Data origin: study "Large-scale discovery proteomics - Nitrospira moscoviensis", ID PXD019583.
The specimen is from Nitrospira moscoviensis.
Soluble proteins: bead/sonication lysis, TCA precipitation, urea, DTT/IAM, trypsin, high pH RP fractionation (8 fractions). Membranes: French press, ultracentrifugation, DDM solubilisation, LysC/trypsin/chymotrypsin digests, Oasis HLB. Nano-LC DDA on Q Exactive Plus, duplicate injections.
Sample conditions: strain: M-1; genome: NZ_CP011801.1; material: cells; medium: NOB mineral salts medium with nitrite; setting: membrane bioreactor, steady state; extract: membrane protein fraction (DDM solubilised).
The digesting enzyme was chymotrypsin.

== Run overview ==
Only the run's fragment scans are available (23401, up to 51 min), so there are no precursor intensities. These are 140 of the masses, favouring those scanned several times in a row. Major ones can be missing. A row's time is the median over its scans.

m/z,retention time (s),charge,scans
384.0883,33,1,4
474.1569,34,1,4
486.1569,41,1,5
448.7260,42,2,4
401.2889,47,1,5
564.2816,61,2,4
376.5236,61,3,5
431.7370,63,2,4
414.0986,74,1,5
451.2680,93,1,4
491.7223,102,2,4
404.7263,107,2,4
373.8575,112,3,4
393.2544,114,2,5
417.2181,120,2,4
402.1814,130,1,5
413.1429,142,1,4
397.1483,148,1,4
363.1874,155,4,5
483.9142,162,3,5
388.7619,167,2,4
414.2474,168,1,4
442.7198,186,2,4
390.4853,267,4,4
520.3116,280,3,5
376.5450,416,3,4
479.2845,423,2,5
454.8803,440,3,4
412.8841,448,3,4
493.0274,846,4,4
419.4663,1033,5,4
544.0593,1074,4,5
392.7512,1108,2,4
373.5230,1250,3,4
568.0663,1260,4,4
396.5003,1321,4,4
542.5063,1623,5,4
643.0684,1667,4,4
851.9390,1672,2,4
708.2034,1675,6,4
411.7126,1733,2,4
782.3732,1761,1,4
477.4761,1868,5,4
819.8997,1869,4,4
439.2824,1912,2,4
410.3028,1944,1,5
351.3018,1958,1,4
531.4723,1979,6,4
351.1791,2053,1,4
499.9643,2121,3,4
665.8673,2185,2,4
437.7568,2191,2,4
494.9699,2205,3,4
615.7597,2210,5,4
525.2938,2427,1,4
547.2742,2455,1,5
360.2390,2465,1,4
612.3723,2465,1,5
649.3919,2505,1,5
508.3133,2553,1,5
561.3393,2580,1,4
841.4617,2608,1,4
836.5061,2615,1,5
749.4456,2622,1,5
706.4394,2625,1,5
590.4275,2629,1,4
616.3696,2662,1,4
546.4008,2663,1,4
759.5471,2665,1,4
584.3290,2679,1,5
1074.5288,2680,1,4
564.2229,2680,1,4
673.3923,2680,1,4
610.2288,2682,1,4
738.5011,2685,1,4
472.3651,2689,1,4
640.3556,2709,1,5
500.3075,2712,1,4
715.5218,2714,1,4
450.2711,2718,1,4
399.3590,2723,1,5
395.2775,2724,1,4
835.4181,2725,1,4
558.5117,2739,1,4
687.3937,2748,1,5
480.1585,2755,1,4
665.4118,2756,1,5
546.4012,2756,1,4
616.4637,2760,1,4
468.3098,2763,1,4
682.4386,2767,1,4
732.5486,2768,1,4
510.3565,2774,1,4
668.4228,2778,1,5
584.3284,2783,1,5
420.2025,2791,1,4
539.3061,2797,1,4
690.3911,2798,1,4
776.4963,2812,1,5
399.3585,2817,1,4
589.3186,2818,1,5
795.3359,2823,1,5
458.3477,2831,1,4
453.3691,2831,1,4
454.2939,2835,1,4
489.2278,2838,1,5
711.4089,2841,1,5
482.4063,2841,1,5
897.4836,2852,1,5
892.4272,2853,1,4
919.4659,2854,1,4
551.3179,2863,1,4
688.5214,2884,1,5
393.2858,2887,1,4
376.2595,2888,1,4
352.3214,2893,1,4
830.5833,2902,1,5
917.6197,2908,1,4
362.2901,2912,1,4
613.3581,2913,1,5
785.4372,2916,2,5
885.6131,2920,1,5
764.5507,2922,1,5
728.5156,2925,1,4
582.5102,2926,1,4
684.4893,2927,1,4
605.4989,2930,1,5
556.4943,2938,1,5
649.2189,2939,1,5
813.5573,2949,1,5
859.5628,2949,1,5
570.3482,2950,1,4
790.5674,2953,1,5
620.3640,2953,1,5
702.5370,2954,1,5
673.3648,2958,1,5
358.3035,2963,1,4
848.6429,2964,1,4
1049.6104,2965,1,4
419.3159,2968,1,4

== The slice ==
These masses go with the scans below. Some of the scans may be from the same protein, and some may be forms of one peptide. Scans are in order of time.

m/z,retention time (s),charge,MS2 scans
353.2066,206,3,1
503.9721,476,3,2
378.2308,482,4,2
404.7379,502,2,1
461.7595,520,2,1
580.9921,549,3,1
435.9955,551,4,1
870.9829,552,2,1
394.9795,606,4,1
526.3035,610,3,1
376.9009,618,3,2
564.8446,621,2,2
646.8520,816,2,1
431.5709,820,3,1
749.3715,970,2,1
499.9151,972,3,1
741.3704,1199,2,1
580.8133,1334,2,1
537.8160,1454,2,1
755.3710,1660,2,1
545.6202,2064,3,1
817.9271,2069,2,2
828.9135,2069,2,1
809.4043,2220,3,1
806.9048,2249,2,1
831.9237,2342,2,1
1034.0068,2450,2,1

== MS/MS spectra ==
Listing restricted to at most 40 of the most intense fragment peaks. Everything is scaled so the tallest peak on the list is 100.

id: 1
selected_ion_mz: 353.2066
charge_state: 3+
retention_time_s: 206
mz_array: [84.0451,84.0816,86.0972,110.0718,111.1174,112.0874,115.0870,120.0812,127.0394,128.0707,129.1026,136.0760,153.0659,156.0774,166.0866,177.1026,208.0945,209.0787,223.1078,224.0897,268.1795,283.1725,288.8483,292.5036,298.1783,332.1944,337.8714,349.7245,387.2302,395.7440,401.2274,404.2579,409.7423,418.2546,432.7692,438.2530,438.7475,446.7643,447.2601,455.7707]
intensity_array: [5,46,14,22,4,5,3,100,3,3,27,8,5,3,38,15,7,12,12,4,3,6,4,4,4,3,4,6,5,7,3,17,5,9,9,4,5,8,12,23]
Interpretation: KRKREHGF (probable)
Peak labels: 84.0451 immonium E-H2O, 84.0816 immonium K-NH3, 110.0718 immonium H, 112.0874 immonium R-NH3, 120.0812 immonium F, 166.0866 y1, 223.1078 y2, 268.1795 b2-NH3, 349.7245 b5^2+, 409.7423 b6-NH3^2+, 418.2546 b6^2+, 438.2530 b7-NH3^2+, 446.7643 b7^2+

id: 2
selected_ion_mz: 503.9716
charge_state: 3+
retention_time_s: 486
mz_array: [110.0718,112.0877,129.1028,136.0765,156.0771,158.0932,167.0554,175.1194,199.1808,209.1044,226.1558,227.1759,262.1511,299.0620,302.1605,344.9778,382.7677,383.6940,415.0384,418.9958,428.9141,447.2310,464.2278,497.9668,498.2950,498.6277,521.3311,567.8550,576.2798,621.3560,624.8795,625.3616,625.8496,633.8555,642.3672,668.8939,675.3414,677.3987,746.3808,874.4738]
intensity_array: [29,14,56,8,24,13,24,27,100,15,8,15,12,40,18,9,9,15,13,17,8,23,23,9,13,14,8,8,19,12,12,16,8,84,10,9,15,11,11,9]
Interpretation: LLPRRKAVEANSR (secure)
Peak labels: 112.0877 immonium R-NH3, 158.0932 y1-NH3, 175.1194 y1, 199.1808 a2, 227.1759 b2, 262.1511 y2, 382.7677 b6^2+, 447.2310 y4, 497.9668 precursor-H2O^3+, 498.2950 precursor-NH3^3+, 498.6277 precursor-NH3^3+ 13C, 567.8550 b10^2+, 576.2798 y5, 624.8795 b11^2+, 633.8555 y11-NH3^2+, 642.3672 y11^2+, 675.3414 y6, 746.3808 y7, 874.4738 y8

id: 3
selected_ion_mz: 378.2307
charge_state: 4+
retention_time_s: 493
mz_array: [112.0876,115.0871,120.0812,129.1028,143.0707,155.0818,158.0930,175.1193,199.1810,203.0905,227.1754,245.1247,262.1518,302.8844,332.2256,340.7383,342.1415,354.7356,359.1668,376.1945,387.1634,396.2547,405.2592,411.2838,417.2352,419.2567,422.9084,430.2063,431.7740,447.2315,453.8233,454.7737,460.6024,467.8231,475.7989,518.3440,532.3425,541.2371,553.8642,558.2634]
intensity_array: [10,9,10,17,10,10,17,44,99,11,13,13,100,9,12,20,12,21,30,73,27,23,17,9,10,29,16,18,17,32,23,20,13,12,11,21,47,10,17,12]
The same neutral mass as scan 2, in a different charge state and at about the same time. Shared peaks include that scan's b2, y1, y2 and y4.
Interpretation: LLPRRKAVEANSR (secure)
Peak labels: 112.0876 immonium R-NH3, 158.0930 y1-NH3, 175.1193 y1, 199.1810 a2, 227.1754 b2, 245.1247 y2-NH3, 262.1518 y2, 359.1668 y3-NH3, 376.1945 y3, 430.2063 y4-NH3, 447.2315 y4, 467.8231 b8^2+, 532.3425 b9^2+, 558.2634 y5-H2O

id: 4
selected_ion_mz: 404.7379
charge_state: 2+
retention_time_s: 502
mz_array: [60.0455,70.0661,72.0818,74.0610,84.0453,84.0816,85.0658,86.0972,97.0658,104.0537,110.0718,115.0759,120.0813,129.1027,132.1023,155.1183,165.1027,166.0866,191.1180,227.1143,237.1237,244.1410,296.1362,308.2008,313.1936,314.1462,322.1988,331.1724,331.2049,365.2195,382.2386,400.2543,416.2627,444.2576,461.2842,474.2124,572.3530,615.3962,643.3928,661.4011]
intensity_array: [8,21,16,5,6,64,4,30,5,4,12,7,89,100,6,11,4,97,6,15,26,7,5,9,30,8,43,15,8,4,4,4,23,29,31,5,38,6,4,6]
Interpretation: SRSIKAF (secure)
Peak labels: 60.0455 a1, 84.0816 immonium K-NH3, 86.0972 immonium L/I, 120.0813 immonium F, 166.0866 y1, 227.1143 b2-NH3, 237.1237 y2, 244.1410 b2, 313.1936 b6-H2O^2+, 314.1462 b3-NH3, 322.1988 b6^2+, 331.1724 b3, 365.2195 y3, 400.2543 SIKA internal, 416.2627 a4, 444.2576 b4, 572.3530 b5, 615.3962 a6, 643.3928 b6

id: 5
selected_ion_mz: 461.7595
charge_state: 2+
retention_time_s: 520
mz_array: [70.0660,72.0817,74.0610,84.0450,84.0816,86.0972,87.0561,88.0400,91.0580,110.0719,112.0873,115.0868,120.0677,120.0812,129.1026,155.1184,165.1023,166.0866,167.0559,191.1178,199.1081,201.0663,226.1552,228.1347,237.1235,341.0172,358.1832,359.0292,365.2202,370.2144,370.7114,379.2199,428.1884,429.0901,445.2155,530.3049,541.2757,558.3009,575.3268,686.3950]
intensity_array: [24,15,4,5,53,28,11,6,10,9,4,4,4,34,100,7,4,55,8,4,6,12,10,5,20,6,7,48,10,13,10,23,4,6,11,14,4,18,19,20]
Relative to scan 4, this peptide measures about 114.04 Da heavier. The peaks in common include that scan's y1, y2 and y3. Shifted by that mass, divided by the ion's charge: scan 4's b2 to 358.1832 (b3 here), b3 to 445.2155 (b4 here), b4 to 558.3009 (b5 here), b5 to 686.3950 (b6 here), b6^2+ to 379.2199 (b7^2+ here).
Interpretation: NSRSIKAF (secure)
Peak labels: 84.0816 immonium K-NH3, 86.0972 immonium L/I, 87.0561 a1, 112.0873 immonium R-NH3, 120.0812 immonium F, 166.0866 y1, 237.1235 y2, 358.1832 b3, 365.2202 y3, 370.2144 b7-H2O^2+, 379.2199 b7^2+, 428.1884 b4-NH3, 445.2155 b4, 530.3049 a5, 541.2757 b5-NH3, 558.3009 b5, 686.3950 b6

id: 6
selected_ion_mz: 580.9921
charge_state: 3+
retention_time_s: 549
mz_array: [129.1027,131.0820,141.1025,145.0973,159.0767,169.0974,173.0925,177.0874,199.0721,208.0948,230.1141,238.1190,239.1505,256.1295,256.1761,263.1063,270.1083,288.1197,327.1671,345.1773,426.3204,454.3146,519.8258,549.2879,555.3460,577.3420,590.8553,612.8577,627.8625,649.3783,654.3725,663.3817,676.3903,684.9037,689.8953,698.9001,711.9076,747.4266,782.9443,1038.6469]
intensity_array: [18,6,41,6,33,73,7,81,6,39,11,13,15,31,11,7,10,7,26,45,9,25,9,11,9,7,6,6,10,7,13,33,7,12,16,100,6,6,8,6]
Interpretation: VRVVKKQEADTAAPASA (secure)
Peak labels: 141.1025 AP-CO internal, 145.0973 TA-CO internal, 159.0767 y2-H2O, 169.0974 AP internal, 173.0925 TA internal, 177.0874 y2, 230.1141 y3-H2O, 238.1190 PAS-H2O internal, 239.1505 b2-NH3, 256.1295 PAS internal, 256.1761 b2, 270.1083 ADT-H2O internal, 288.1197 ADT internal, 327.1671 y4-H2O, 345.1773 y4, 426.3204 a4, 454.3146 b4, 519.8258 b9^2+, 577.3420 b10^2+, 627.8625 b11^2+, 654.3725 b12-H2O^2+, 663.3817 b12^2+, 689.8953 b13-H2O^2+, 698.9001 b13^2+, 747.4266 b14^2+, 782.9443 b15^2+, 1038.6469 b9

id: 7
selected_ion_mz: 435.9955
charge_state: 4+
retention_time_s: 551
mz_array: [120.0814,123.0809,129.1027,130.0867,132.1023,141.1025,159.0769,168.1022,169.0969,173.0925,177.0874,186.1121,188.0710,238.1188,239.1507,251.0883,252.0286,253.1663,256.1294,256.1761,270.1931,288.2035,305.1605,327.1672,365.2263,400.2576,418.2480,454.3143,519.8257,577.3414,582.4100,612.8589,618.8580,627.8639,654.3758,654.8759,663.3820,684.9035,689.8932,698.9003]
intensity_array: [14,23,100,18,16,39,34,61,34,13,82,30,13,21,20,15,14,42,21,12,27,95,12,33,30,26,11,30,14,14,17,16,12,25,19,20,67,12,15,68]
The same neutral mass as scan 6, in a different charge state and at about the same time. Shared peaks include that scan's b2, b4, b9^2+, b10^2+, b11^2+, b12^2+, b13^2+ and y2.
Interpretation: VRVVKKQEADTAAPASA (secure)
Peak labels: 141.1025 AP-CO internal, 159.0769 y2-H2O, 169.0969 AP internal, 173.0925 TA internal, 177.0874 y2, 238.1188 PAS-H2O internal, 239.1507 b2-NH3, 256.1294 PAS internal, 256.1761 b2, 327.1672 y4-H2O, 454.3143 b4, 519.8257 b9^2+, 577.3414 b10^2+, 582.4100 b5, 618.8580 b11-H2O^2+, 627.8639 b11^2+, 654.3758 b12-H2O^2+, 654.8759 b12-H2O^2+ 13C, 663.3820 b12^2+, 689.8932 b13-H2O^2+, 698.9003 b13^2+

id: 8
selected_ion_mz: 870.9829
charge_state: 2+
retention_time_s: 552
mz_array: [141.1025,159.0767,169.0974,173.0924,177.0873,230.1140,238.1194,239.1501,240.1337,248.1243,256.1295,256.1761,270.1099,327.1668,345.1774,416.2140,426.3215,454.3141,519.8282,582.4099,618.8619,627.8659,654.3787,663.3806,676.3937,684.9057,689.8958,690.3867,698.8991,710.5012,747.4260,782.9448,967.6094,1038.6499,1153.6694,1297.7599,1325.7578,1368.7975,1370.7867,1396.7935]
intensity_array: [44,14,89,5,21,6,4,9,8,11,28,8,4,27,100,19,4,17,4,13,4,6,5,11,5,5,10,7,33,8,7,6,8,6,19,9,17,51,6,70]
Same neutral mass as scan 7, in a different charge state and at about the same time. The peaks in common include scan 7's b2, b4, b5, b9^2+, b11^2+, b12^2+, b13^2+ and y2.
Interpretation: VRVVKKQEADTAAPASA (secure)
Peak labels: 141.1025 AP-CO internal, 159.0767 y2-H2O, 169.0974 AP internal, 173.0924 TA internal, 177.0873 y2, 230.1140 y3-H2O, 238.1194 PAS-H2O internal, 239.1501 b2-NH3, 240.1337 AAP internal, 248.1243 y3, 256.1295 PAS internal, 256.1761 b2, 327.1668 y4-H2O, 345.1774 y4, 416.2140 y5, 426.3215 a4, 454.3141 b4, 519.8282 b9^2+, 582.4099 b5, 618.8619 b11-H2O^2+, 627.8659 b11^2+, 654.3787 b12-H2O^2+, 663.3806 b12^2+, 689.8958 b13-H2O^2+, 690.3867 b13-NH3^2+, 698.8991 b13^2+, 710.5012 b6, 747.4260 b14^2+, 782.9448 b15^2+, 967.6094 b8, 1038.6499 b9, 1153.6694 b10, 1297.7599 a12, 1325.7578 b12, 1368.7975 a13, 1396.7935 b13

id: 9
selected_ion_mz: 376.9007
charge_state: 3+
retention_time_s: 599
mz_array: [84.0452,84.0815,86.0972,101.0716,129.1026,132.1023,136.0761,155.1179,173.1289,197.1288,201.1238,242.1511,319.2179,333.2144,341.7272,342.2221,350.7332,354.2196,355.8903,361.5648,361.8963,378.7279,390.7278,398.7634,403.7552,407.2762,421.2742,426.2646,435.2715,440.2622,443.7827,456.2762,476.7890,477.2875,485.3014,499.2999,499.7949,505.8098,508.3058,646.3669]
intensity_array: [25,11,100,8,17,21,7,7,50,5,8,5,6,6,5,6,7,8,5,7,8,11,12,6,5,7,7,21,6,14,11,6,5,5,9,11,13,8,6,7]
Interpretation: TVDRRKIQL (secure)
Peak labels: 84.0452 immonium Q-NH3, 84.0815 immonium K-NH3, 86.0972 immonium L/I, 101.0716 immonium Q, 132.1023 y1, 173.1289 a2, 201.1238 b2, 242.1511 y2-H2O, 378.7279 b6^2+, 398.7634 y6-NH3^2+, 407.2762 y6^2+, 426.2646 b7-H2O^2+, 435.2715 b7^2+, 456.2762 y7-NH3^2+, 499.2999 b8^2+, 505.8098 y8-NH3^2+

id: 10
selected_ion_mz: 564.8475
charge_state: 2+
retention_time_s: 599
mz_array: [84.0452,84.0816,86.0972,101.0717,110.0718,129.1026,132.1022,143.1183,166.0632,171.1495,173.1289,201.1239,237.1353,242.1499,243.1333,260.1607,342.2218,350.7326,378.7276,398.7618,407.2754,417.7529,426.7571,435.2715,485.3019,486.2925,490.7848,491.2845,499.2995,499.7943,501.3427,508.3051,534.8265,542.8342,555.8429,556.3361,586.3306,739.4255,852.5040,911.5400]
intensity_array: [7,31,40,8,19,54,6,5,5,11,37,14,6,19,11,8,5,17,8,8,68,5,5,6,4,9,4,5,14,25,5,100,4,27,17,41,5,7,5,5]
Same neutral mass as scan 9, in a different charge state and at about the same time. Shared peaks include scan 9's b2, b6^2+, b7^2+, b8^2+, y1 and y6^2+.
Interpretation: TVDRRKIQL (secure)
Peak labels: 84.0452 immonium Q-NH3, 84.0816 immonium K-NH3, 86.0972 immonium L/I, 101.0717 immonium Q, 132.1022 y1, 173.1289 a2, 201.1239 b2, 242.1499 y2-H2O, 243.1333 y2-NH3, 260.1607 y2, 378.7276 b6^2+, 398.7618 y6-NH3^2+, 407.2754 y6^2+, 426.7571 b7-NH3^2+, 435.2715 b7^2+, 490.7848 b8-NH3^2+, 491.2845 b8-NH3^2+ 13C, 499.2995 b8^2+, 501.3427 y4, 555.8429 precursor-H2O^2+, 556.3361 precursor-NH3^2+, 739.4255 b6-NH3, 852.5040 b7-NH3, 911.5400 y7-NH3

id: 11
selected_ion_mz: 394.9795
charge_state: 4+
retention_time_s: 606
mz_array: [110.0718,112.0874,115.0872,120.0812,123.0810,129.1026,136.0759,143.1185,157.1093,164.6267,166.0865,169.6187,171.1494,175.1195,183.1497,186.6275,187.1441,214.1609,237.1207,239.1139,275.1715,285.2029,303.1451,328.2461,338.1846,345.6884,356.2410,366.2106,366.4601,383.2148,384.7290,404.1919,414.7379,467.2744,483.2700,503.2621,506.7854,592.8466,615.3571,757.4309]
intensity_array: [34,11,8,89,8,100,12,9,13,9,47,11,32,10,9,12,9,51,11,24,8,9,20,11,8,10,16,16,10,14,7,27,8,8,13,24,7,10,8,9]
Interpretation: RKAVEANSRSIKAF (probable)
Peak labels: 112.0874 immonium R-NH3, 120.0812 immonium F, 166.0865 y1, 169.6187 b3-H2O^2+, 237.1207 y2, 285.2029 b2, 328.2461 a3, 356.2410 b3, 506.7854 b9^2+

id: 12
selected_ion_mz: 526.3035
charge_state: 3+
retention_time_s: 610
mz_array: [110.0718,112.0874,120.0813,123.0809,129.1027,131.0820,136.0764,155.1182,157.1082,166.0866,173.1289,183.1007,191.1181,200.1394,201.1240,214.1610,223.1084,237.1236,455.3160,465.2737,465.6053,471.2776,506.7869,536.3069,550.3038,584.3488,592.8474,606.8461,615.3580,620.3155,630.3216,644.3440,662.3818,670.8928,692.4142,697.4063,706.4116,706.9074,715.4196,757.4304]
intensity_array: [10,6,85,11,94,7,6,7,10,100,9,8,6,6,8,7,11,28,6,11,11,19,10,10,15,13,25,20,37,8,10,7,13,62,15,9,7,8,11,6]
Same neutral mass as scan 11, in a different charge state and at about the same time. The peaks in common include scan 11's b9^2+, y1 and y2.
Interpretation: RKAVEANSRSIKAF (secure)
Peak labels: 112.0874 immonium R-NH3, 120.0813 immonium F, 166.0866 y1, 173.1289 SI-CO internal, 200.1394 KA internal, 201.1240 SI internal, 237.1236 y2, 506.7869 b9^2+, 550.3038 b10^2+, 584.3488 b5, 606.8461 b11^2+, 662.3818 b12-NH3^2+, 670.8928 b12^2+, 697.4063 b13-H2O^2+, 706.4116 b13^2+, 706.9074 b13^2+ 13C

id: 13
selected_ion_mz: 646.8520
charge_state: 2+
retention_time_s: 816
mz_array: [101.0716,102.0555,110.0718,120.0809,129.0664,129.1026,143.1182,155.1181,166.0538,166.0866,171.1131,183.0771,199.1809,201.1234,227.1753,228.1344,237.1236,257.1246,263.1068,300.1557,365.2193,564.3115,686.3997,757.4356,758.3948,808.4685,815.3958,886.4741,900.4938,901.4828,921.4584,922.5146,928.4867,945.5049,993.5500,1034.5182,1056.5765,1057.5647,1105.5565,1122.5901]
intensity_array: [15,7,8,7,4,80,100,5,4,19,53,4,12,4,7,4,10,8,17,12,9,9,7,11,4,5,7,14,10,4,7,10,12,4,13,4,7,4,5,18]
Compared with scan 12, the neutral mass is about 284.20 Da lighter. The peaks in common include scan 12's y1 and y2. Moved by the same mass, divided by the ion's charge: scan 12's b5 to 300.1557 (b3 here), b13^2+ to 564.3115 (b11^2+ here).
Interpretation: AVEANSRSIKAF (secure)
Peak labels: 102.0555 immonium E, 120.0809 immonium F, 143.1182 a2, 166.0866 y1, 171.1131 b2, 201.1234 SI internal, 237.1236 y2, 300.1557 b3, 365.2193 y3, 564.3115 b11^2+, 808.4685 y7, 815.3958 b8, 900.4938 a9, 922.5146 y8, 928.4867 b9, 993.5500 y9, 1056.5765 b10, 1105.5565 y10-NH3, 1122.5901 y10

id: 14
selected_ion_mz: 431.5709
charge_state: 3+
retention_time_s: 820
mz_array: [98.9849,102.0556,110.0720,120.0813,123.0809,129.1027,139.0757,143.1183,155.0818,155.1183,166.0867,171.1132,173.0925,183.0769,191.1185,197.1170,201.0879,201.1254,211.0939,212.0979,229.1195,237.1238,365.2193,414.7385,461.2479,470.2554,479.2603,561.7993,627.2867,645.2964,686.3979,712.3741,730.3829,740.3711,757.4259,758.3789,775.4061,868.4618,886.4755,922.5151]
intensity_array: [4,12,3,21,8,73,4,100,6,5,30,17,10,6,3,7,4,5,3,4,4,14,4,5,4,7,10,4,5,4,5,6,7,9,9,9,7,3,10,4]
Same neutral mass as scan 13, at another charge and at about the same time. Recurring here: scan 13's b2, y1, y2, y3 and y8.
Interpretation: AVEANSRSIKAF (probable)
Peak labels: 102.0556 immonium E, 120.0813 immonium F, 143.1183 a2, 166.0867 y1, 171.1132 b2, 173.0925 EA-CO internal, 183.0769 EA-H2O internal, 201.0879 EA internal, 201.1254 SI internal, 229.1195 VE internal, 237.1238 y2, 365.2193 y3, 561.7993 y10^2+, 922.5151 y8

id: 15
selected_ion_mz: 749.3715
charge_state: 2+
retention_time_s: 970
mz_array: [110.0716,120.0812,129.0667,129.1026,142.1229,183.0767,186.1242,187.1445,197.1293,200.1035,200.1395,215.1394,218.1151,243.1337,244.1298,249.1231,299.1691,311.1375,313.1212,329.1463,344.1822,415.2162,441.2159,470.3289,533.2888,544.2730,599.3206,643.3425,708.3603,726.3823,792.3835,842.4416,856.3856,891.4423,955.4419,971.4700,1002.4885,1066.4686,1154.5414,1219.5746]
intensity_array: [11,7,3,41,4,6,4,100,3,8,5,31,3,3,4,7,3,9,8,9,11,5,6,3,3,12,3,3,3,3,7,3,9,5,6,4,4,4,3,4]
Interpretation: TIEAQVGKDDKM(ox)F (secure)
Peak labels: 120.0812 immonium F, 186.1242 GK internal, 187.1445 a2, 197.1293 b2-H2O, 200.1035 AQ internal, 215.1394 b2, 243.1337 IE internal, 244.1298 KD internal, 249.1231 y2-CH4SO, 299.1691 AQV internal, 313.1212 y2, 329.1463 EAQ internal, 344.1822 b3, 415.2162 b4, 441.2159 y3, 792.3835 y7-CH4SO, 856.3856 y7, 955.4419 y8, 1066.4686 y9-NH3, 1154.5414 y10

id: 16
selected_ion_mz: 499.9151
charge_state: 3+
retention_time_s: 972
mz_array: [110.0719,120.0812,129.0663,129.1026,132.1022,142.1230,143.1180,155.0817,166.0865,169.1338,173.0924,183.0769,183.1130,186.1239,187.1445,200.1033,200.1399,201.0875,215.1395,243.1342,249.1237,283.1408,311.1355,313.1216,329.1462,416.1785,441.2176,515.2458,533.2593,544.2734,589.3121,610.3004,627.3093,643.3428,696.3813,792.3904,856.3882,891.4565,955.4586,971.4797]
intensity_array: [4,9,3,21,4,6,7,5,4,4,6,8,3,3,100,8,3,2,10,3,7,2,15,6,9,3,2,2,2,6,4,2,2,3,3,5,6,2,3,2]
Same neutral mass as scan 15, in a different charge state and at about the same time. Shared peaks include that scan's b2, y2, y3, y7 and y8.
Interpretation: TIEAQVGKDDKM(ox)F (secure)
Peak labels: 120.0812 immonium F, 166.0865 y1, 173.0924 EA-CO internal, 183.0769 EA-H2O internal, 186.1239 GK internal, 187.1445 a2, 200.1033 AQ internal, 201.0875 EA internal, 215.1395 b2, 243.1342 IE internal, 249.1237 y2-CH4SO, 311.1355 EAQ-H2O internal, 313.1216 y2, 329.1462 EAQ internal, 416.1785 GKDD internal, 441.2176 y3, 533.2593 y9-H2O^2+, 792.3904 y7-CH4SO, 856.3882 y7, 891.4565 y8-CH4SO, 955.4586 y8

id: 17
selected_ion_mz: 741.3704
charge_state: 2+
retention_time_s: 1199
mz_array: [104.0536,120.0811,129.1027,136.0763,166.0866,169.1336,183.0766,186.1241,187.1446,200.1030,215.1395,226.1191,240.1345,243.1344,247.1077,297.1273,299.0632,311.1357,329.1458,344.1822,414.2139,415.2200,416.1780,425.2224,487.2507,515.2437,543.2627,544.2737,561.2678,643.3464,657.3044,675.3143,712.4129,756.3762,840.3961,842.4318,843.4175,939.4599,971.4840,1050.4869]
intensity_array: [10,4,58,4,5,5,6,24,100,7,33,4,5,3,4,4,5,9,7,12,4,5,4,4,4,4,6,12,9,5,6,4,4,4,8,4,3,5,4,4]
Compared with scan 16, this peptide measures about 16.00 Da lighter. Recurring here: scan 16's b2 and y1. Shifted by that mass: scan 16's y2 to 297.1273, y3 to 425.2224, y7 to 840.3961, y8 to 939.4599.
Interpretation: TIEAQVGKDDKMF (secure)
Peak labels: 104.0536 immonium M, 120.0811 immonium F, 166.0866 y1, 186.1241 GK internal, 187.1446 a2, 200.1030 AQ internal, 215.1395 b2, 243.1344 IE internal, 297.1273 y2, 311.1357 EAQ-H2O internal, 329.1458 EAQ internal, 344.1822 b3, 415.2200 b4, 416.1780 GKDD internal, 425.2224 y3, 487.2507 KDDK internal, 561.2678 y10-NH3^2+, 840.3961 y7, 939.4599 y8, 1050.4869 y9-NH3

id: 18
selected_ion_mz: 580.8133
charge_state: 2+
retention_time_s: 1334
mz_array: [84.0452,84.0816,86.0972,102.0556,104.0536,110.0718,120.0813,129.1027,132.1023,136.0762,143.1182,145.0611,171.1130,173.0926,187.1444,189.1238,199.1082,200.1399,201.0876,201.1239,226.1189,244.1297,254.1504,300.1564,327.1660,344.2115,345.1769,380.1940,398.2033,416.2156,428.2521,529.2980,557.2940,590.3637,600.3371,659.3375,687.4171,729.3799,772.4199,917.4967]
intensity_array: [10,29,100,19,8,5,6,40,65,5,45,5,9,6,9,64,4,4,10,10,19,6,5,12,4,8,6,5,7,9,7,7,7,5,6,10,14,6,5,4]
Interpretation: GSVTAKDIAEGL (secure)
Peak labels: 84.0452 immonium E-H2O, 84.0816 immonium K-NH3, 86.0972 immonium L/I, 102.0556 immonium E, 132.1023 y1, 145.0611 b2, 171.1130 y2-H2O, 173.0926 TA internal, 189.1238 y2, 200.1399 AK internal, 201.0876 AE internal, 201.1239 VT internal, 226.1189 b3-H2O, 244.1297 b3, 300.1564 y3-H2O, 327.1660 b4-H2O, 345.1769 b4, 398.2033 b5-H2O, 416.2156 b5, 428.2521 AKDI internal, 659.3375 b7, 772.4199 b8, 917.4967 y9

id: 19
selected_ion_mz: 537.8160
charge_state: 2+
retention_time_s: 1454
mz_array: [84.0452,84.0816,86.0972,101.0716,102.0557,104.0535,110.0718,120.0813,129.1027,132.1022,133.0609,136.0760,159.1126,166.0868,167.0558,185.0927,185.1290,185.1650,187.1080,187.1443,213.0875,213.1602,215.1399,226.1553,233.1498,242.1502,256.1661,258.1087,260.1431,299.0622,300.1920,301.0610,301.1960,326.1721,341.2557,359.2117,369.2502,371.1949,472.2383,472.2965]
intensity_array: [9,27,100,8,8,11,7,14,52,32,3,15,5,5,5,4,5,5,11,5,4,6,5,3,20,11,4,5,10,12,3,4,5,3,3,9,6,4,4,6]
Interpretation: MKVILQETL (probable)
Peak labels: 84.0452 immonium E-H2O, 84.0816 immonium K-NH3, 86.0972 immonium L/I, 101.0716 immonium Q, 102.0557 immonium E, 104.0535 immonium M, 132.1022 y1, 185.1650 VI-CO internal, 213.1602 VI internal, 215.1399 y2-H2O, 233.1498 y2, 242.1502 LQ internal, 258.1087 QE internal, 260.1431 b2, 341.2557 KVI internal, 359.2117 b3, 371.1949 LQE internal, 472.2383 y4-H2O, 472.2965 b4

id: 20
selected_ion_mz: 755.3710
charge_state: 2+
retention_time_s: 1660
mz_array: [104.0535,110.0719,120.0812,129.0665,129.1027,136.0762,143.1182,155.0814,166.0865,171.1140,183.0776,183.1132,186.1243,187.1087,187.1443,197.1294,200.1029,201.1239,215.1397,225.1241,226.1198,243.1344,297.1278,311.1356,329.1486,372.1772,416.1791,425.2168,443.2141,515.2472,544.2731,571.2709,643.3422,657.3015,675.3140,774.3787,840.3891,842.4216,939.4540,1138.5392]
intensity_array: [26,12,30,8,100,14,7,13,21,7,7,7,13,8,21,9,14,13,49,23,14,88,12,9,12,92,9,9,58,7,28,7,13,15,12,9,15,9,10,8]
Compared with scan 17, this peptide measures about 28.00 Da heavier. Shared peaks include that scan's y1, y2, y3, y7 and y8. Shifted by that mass: that scan's b2 to 243.1344, b3 to 372.1772, b4 to 443.2141.
Interpretation: (fo)-TIEAQVGKDDKMF (probable)
Peak labels: 104.0535 immonium M, 120.0812 immonium F, 166.0865 y1, 186.1243 GK internal, 200.1029 AQ internal, 215.1397 a2, 225.1241 b2-H2O, 243.1344 b2, 297.1278 y2, 372.1772 b3, 416.1791 GKDD internal, 425.2168 y3, 443.2141 b4, 571.2709 b5, 840.3891 y7, 939.4540 y8, 1138.5392 y10

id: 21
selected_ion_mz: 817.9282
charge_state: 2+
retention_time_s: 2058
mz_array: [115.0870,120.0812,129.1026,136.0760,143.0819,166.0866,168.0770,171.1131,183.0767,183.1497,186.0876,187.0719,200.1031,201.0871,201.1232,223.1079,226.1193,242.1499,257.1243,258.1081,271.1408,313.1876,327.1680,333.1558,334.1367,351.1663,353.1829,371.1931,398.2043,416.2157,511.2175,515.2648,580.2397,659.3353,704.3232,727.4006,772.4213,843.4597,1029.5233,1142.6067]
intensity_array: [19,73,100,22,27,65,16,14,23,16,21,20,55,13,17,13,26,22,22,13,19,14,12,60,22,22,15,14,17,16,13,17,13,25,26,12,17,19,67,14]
Compared with scan 18, the neutral mass is about 474.23 Da heavier. Recurring here: scan 18's b5, b7 and b8.
Interpretation: GSVTAKDIAEGLAAQGF (secure)
Peak labels: 115.0870 AA-CO internal, 120.0812 immonium F, 143.0819 AA internal, 166.0866 y1, 171.1131 GL internal, 183.0767 AE-H2O internal, 186.0876 QG internal, 187.0719 EG internal, 200.1031 AQ internal, 201.0871 AE internal, 201.1232 VT internal, 223.1079 y2, 226.1193 b3-H2O, 242.1499 GLA internal, 257.1243 AQG internal, 258.1081 AEG internal, 271.1408 AAQ internal, 313.1876 GLAA internal, 327.1680 b4-H2O, 333.1558 y3-H2O, 334.1367 y3-NH3, 351.1663 y3, 371.1931 IAEG internal, 398.2043 b5-H2O, 416.2157 b5, 515.2648 b11^2+, 659.3353 b7, 772.4213 b8, 843.4597 b9, 1029.5233 b11, 1142.6067 b12

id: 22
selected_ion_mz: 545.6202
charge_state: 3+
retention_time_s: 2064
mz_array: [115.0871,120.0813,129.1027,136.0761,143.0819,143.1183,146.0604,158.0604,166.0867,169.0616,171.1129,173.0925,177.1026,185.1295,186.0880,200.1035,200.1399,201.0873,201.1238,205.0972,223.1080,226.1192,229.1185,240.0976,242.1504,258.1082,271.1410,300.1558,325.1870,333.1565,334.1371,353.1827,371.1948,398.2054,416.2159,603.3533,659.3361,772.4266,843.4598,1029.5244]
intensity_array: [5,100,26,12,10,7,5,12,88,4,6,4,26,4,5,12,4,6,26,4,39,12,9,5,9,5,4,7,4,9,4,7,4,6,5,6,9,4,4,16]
The same neutral mass as scan 21, in a different charge state and at about the same time. The peaks in common include that scan's b5, b7, b8, b9, b11, y1 and y2.
Interpretation: GSVTAKDIAEGLAAQGF (probable)
Peak labels: 115.0871 AA-CO internal, 120.0813 immonium F, 143.0819 AA internal, 143.1183 GL-CO internal, 166.0867 y1, 171.1129 GL internal, 173.0925 TA internal, 185.1295 IA internal, 186.0880 QG internal, 200.1035 AQ internal, 200.1399 AK internal, 201.0873 AE internal, 201.1238 VT internal, 205.0972 y2-H2O, 223.1080 y2, 226.1192 b3-H2O, 229.1185 DI internal, 240.0976 AEG-H2O internal, 242.1504 GLA internal, 258.1082 AEG internal, 271.1410 AAQ internal, 300.1558 DIA internal, 333.1565 y3-H2O, 334.1371 y3-NH3, 371.1948 IAEG internal, 398.2054 b5-H2O, 416.2159 b5, 659.3361 b7, 772.4266 b8, 843.4598 b9, 1029.5244 b11

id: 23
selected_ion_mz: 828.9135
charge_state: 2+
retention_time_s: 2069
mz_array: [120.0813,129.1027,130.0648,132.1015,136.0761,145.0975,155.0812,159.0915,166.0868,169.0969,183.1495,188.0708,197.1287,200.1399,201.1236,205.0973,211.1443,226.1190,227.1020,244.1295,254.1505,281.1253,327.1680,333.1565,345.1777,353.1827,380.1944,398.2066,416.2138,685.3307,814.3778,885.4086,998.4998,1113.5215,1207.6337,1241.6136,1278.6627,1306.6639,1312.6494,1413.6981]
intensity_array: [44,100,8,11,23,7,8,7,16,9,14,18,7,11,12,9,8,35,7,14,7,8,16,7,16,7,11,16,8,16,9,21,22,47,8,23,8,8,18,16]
Compared with scan 18, the neutral mass is about 496.20 Da heavier. Recurring here: scan 18's b3, b4 and b5. Moved by the same mass: that scan's y9 to 1413.6981 (y14 here).
Interpretation: GSVTAKDIAEGLAAQGF with a sodium ion in place of a proton (+21.982 Da); the site is not settled (probable)
Peak labels: 120.0813 immonium F, 166.0868 y1, 200.1399 AK internal, 201.1236 VT internal, 205.0973 y2-H2O, 226.1190 b3-H2O, 244.1295 b3, 327.1680 b4-H2O, 333.1565 y3-H2O, 345.1777 b4, 398.2066 b5-H2O, 416.2138 b5, 814.3778 y8, 885.4086 y9, 998.4998 y10, 1113.5215 y11, 1241.6136 y12, 1278.6627 a14, 1306.6639 b14, 1312.6494 y13, 1413.6981 y14

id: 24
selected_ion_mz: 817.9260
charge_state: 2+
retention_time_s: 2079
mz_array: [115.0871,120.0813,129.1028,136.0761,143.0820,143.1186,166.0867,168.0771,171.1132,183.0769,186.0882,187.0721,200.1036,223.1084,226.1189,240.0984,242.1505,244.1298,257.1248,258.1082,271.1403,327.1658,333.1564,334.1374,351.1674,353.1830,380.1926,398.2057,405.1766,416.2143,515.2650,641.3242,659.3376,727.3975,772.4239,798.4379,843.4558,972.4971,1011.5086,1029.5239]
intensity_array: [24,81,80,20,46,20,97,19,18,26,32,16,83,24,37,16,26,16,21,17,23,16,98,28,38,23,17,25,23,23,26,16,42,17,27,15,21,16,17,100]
Same neutral mass as scan 22, in a different charge state and at about the same time. Recurring here: that scan's b5, b7, b8, b9, b11, y1 and y2.
Interpretation: GSVTAKDIAEGLAAQGF (secure)
Peak labels: 115.0871 AA-CO internal, 120.0813 immonium F, 143.0820 AA internal, 143.1186 GL-CO internal, 166.0867 y1, 171.1132 GL internal, 186.0882 QG internal, 187.0721 EG internal, 200.1036 AQ internal, 223.1084 y2, 226.1189 b3-H2O, 240.0984 AEG-H2O internal, 242.1505 GLA internal, 244.1298 b3, 257.1248 AQG internal, 258.1082 AEG internal, 271.1403 AAQ internal, 327.1658 b4-H2O, 333.1564 y3-H2O, 334.1374 y3-NH3, 351.1674 y3, 398.2057 b5-H2O, 405.1766 y4-NH3, 416.2143 b5, 515.2650 b11^2+, 641.3242 b7-H2O, 659.3376 b7, 772.4239 b8, 843.4558 b9, 972.4971 b10, 1011.5086 b11-H2O, 1029.5239 b11

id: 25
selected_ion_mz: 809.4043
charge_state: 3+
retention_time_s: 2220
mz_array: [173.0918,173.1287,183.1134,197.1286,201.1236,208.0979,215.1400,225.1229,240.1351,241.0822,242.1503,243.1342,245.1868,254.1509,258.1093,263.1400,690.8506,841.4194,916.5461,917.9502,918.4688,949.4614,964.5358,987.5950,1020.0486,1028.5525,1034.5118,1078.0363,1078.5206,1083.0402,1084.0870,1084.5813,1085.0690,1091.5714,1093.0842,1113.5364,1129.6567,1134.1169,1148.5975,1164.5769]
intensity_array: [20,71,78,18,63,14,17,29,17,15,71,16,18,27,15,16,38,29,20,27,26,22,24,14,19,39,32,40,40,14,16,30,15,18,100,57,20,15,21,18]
Interpretation: VTASGITDVSDGRIRDIYDELM (probable)
Peak labels: 173.1287 a2, 183.1134 b2-H2O, 201.1236 b2, 254.1509 b3-H2O, 263.1400 y2, 690.8506 y11^2+, 841.4194 y14^2+, 949.4614 y16^2+, 1034.5118 y18^2+, 1078.0363 y19^2+, 1113.5364 y20^2+

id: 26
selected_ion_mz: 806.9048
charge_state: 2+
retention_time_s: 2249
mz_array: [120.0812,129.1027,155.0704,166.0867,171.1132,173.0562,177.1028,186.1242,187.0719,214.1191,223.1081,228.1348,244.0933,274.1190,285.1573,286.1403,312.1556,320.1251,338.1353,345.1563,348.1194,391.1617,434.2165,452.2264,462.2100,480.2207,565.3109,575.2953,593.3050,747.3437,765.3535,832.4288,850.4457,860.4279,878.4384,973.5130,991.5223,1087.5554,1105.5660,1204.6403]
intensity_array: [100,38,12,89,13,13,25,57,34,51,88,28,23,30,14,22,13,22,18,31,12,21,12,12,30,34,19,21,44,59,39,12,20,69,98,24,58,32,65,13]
Interpretation: EGVGHLGDLINVADGF (secure)
Peak labels: 120.0812 immonium F, 166.0867 y1, 171.1132 LG internal, 173.0562 GD internal, 186.1242 NV-CO internal, 187.0719 b2, 214.1191 NV internal, 223.1081 y2, 228.1348 IN internal, 244.0933 ADG internal, 285.1573 NVA internal, 286.1403 b3, 320.1251 y3-H2O, 338.1353 y3, 391.1617 y4-H2O, 452.2264 a5, 462.2100 b5-H2O, 480.2207 b5, 565.3109 a6, 575.2953 b6-H2O, 593.3050 b6, 747.3437 b8-H2O, 765.3535 b8, 850.4457 a9, 860.4279 b9-H2O, 878.4384 b9, 973.5130 b10-H2O, 991.5223 b10, 1087.5554 b11-H2O, 1105.5660 b11, 1204.6403 b12

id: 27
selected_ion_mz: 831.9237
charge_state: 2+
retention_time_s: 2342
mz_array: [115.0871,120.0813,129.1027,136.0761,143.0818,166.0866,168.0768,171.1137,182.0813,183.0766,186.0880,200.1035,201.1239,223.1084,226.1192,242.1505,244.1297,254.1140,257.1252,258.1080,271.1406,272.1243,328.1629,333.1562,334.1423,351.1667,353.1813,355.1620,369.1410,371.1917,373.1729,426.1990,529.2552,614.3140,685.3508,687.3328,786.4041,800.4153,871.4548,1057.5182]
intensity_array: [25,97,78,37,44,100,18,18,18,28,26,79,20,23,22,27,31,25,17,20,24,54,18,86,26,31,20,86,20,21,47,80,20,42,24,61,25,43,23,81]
Compared with scan 21, the neutral mass is about 27.99 Da heavier. Recurring here: that scan's y1, y2 and y3. Moved by the same mass: that scan's b7 to 687.3328, b8 to 800.4153, b9 to 871.4548, b11 to 1057.5182.
Interpretation: (fo)-GSVTAKDIAEGLAAQGF (probable)
Peak labels: 115.0871 AA-CO internal, 120.0813 immonium F, 143.0818 AA internal, 166.0866 y1, 171.1137 GL internal, 186.0880 QG internal, 200.1035 AQ internal, 201.1239 VT internal, 223.1084 y2, 242.1505 GLA internal, 244.1297 a3, 254.1140 b3-H2O, 257.1252 AQG internal, 258.1080 AEG internal, 271.1406 AAQ internal, 272.1243 b3, 328.1629 AAQG internal, 333.1562 y3-H2O, 334.1423 y3-NH3, 351.1667 y3, 355.1620 b4-H2O, 371.1917 IAEG internal, 373.1729 b4, 426.1990 b5-H2O, 687.3328 b7, 800.4153 b8, 871.4548 b9, 1057.5182 b11

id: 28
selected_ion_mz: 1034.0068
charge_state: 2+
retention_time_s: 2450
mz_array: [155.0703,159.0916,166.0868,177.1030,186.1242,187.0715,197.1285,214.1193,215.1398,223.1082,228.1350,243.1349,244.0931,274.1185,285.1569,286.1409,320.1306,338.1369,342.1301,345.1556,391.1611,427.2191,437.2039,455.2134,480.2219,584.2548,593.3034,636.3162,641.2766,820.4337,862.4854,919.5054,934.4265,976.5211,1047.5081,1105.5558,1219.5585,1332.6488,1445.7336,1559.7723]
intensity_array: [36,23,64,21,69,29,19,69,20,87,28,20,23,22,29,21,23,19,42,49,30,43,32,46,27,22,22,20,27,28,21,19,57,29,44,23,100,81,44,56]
Relative to scan 26, this peptide measures about 454.20 Da heavier. Shared peaks include scan 26's y1, y2 and y3. Moved by the same mass: scan 26's b2 to 641.2766 (b6 here), b5 to 934.4265 (b9 here), b6 to 1047.5081 (b10 here), b8 to 1219.5585 (b12 here), b9 to 1332.6488 (b13 here).
Interpretation: (pyro)-QETLEGVGHLGDLINVADGF (secure)
Peak labels: 166.0868 y1, 186.1242 NV-CO internal, 187.0715 EG internal, 197.1285 TL-H2O internal, 214.1193 NV internal, 215.1398 TL internal, 223.1082 y2, 228.1350 IN internal, 243.1349 LE internal, 244.0931 ADG internal, 285.1569 NVA internal, 286.1409 EGV internal, 338.1369 y3, 342.1301 b3, 391.1611 y4-H2O, 427.2191 a4, 437.2039 b4-H2O, 455.2134 b4, 584.2548 b5, 641.2766 b6, 934.4265 b9, 1047.5081 b10, 1219.5585 b12, 1332.6488 b13, 1445.7336 b14, 1559.7723 b15

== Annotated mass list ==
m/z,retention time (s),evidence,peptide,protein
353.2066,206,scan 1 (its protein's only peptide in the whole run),KRKREHGF,rpmH (rests on one peptide)
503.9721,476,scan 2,LLPRRKAVEANSR,rplI
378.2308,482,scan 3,LLPRRKAVEANSR,rplI
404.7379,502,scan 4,SRSIKAF,rplI
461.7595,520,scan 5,NSRSIKAF,rplI
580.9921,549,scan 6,VRVVKKQEADTAAPASA,rplI
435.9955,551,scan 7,VRVVKKQEADTAAPASA,rplI
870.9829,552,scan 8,VRVVKKQEADTAAPASA,rplI
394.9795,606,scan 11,RKAVEANSRSIKAF,rplI
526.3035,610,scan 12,RKAVEANSRSIKAF,rplI
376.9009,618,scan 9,TVDRRKIQL,rplI
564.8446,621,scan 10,TVDRRKIQL,rplI
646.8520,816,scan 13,AVEANSRSIKAF,rplI
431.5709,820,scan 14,AVEANSRSIKAF,rplI
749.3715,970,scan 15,TIEAQVGKDDKM(ox)F,rplI
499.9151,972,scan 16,TIEAQVGKDDKM(ox)F,rplI
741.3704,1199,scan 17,TIEAQVGKDDKMF,rplI
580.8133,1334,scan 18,GSVTAKDIAEGL,rplI
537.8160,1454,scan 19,MKVILQETL,rplI
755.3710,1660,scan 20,(fo)-TIEAQVGKDDKMF,rplI
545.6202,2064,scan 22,GSVTAKDIAEGLAAQGF,rplI
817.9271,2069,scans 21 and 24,GSVTAKDIAEGLAAQGF,rplI
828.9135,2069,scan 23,GSVTAKDIAEGLAAQGF with a sodium ion in place of a proton (+21.982 Da); the site is not settled,rplI
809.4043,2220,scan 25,VTASGITDVSDGRIRDIYDELM,prcB
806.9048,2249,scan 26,EGVGHLGDLINVADGF,rplI
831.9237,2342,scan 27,(fo)-GSVTAKDIAEGLAAQGF,rplI
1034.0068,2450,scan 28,(pyro)-QETLEGVGHLGDLINVADGF,rplI

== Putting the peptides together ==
- Scans 2, 3, 4, 5, 6, 7, 8, 9, 10, 11, 12, 13, 14, 15, 16, 17, 18, 19, 20, 21, 22, 23, 24, 26, 27 and 28: 13 peptides of Large ribosomal subunit protein bL9 (rplI, A0A0K2G6G8). These scans cover residues 1-25, 30-47, 78-116 and 142-158 of its 158 residues.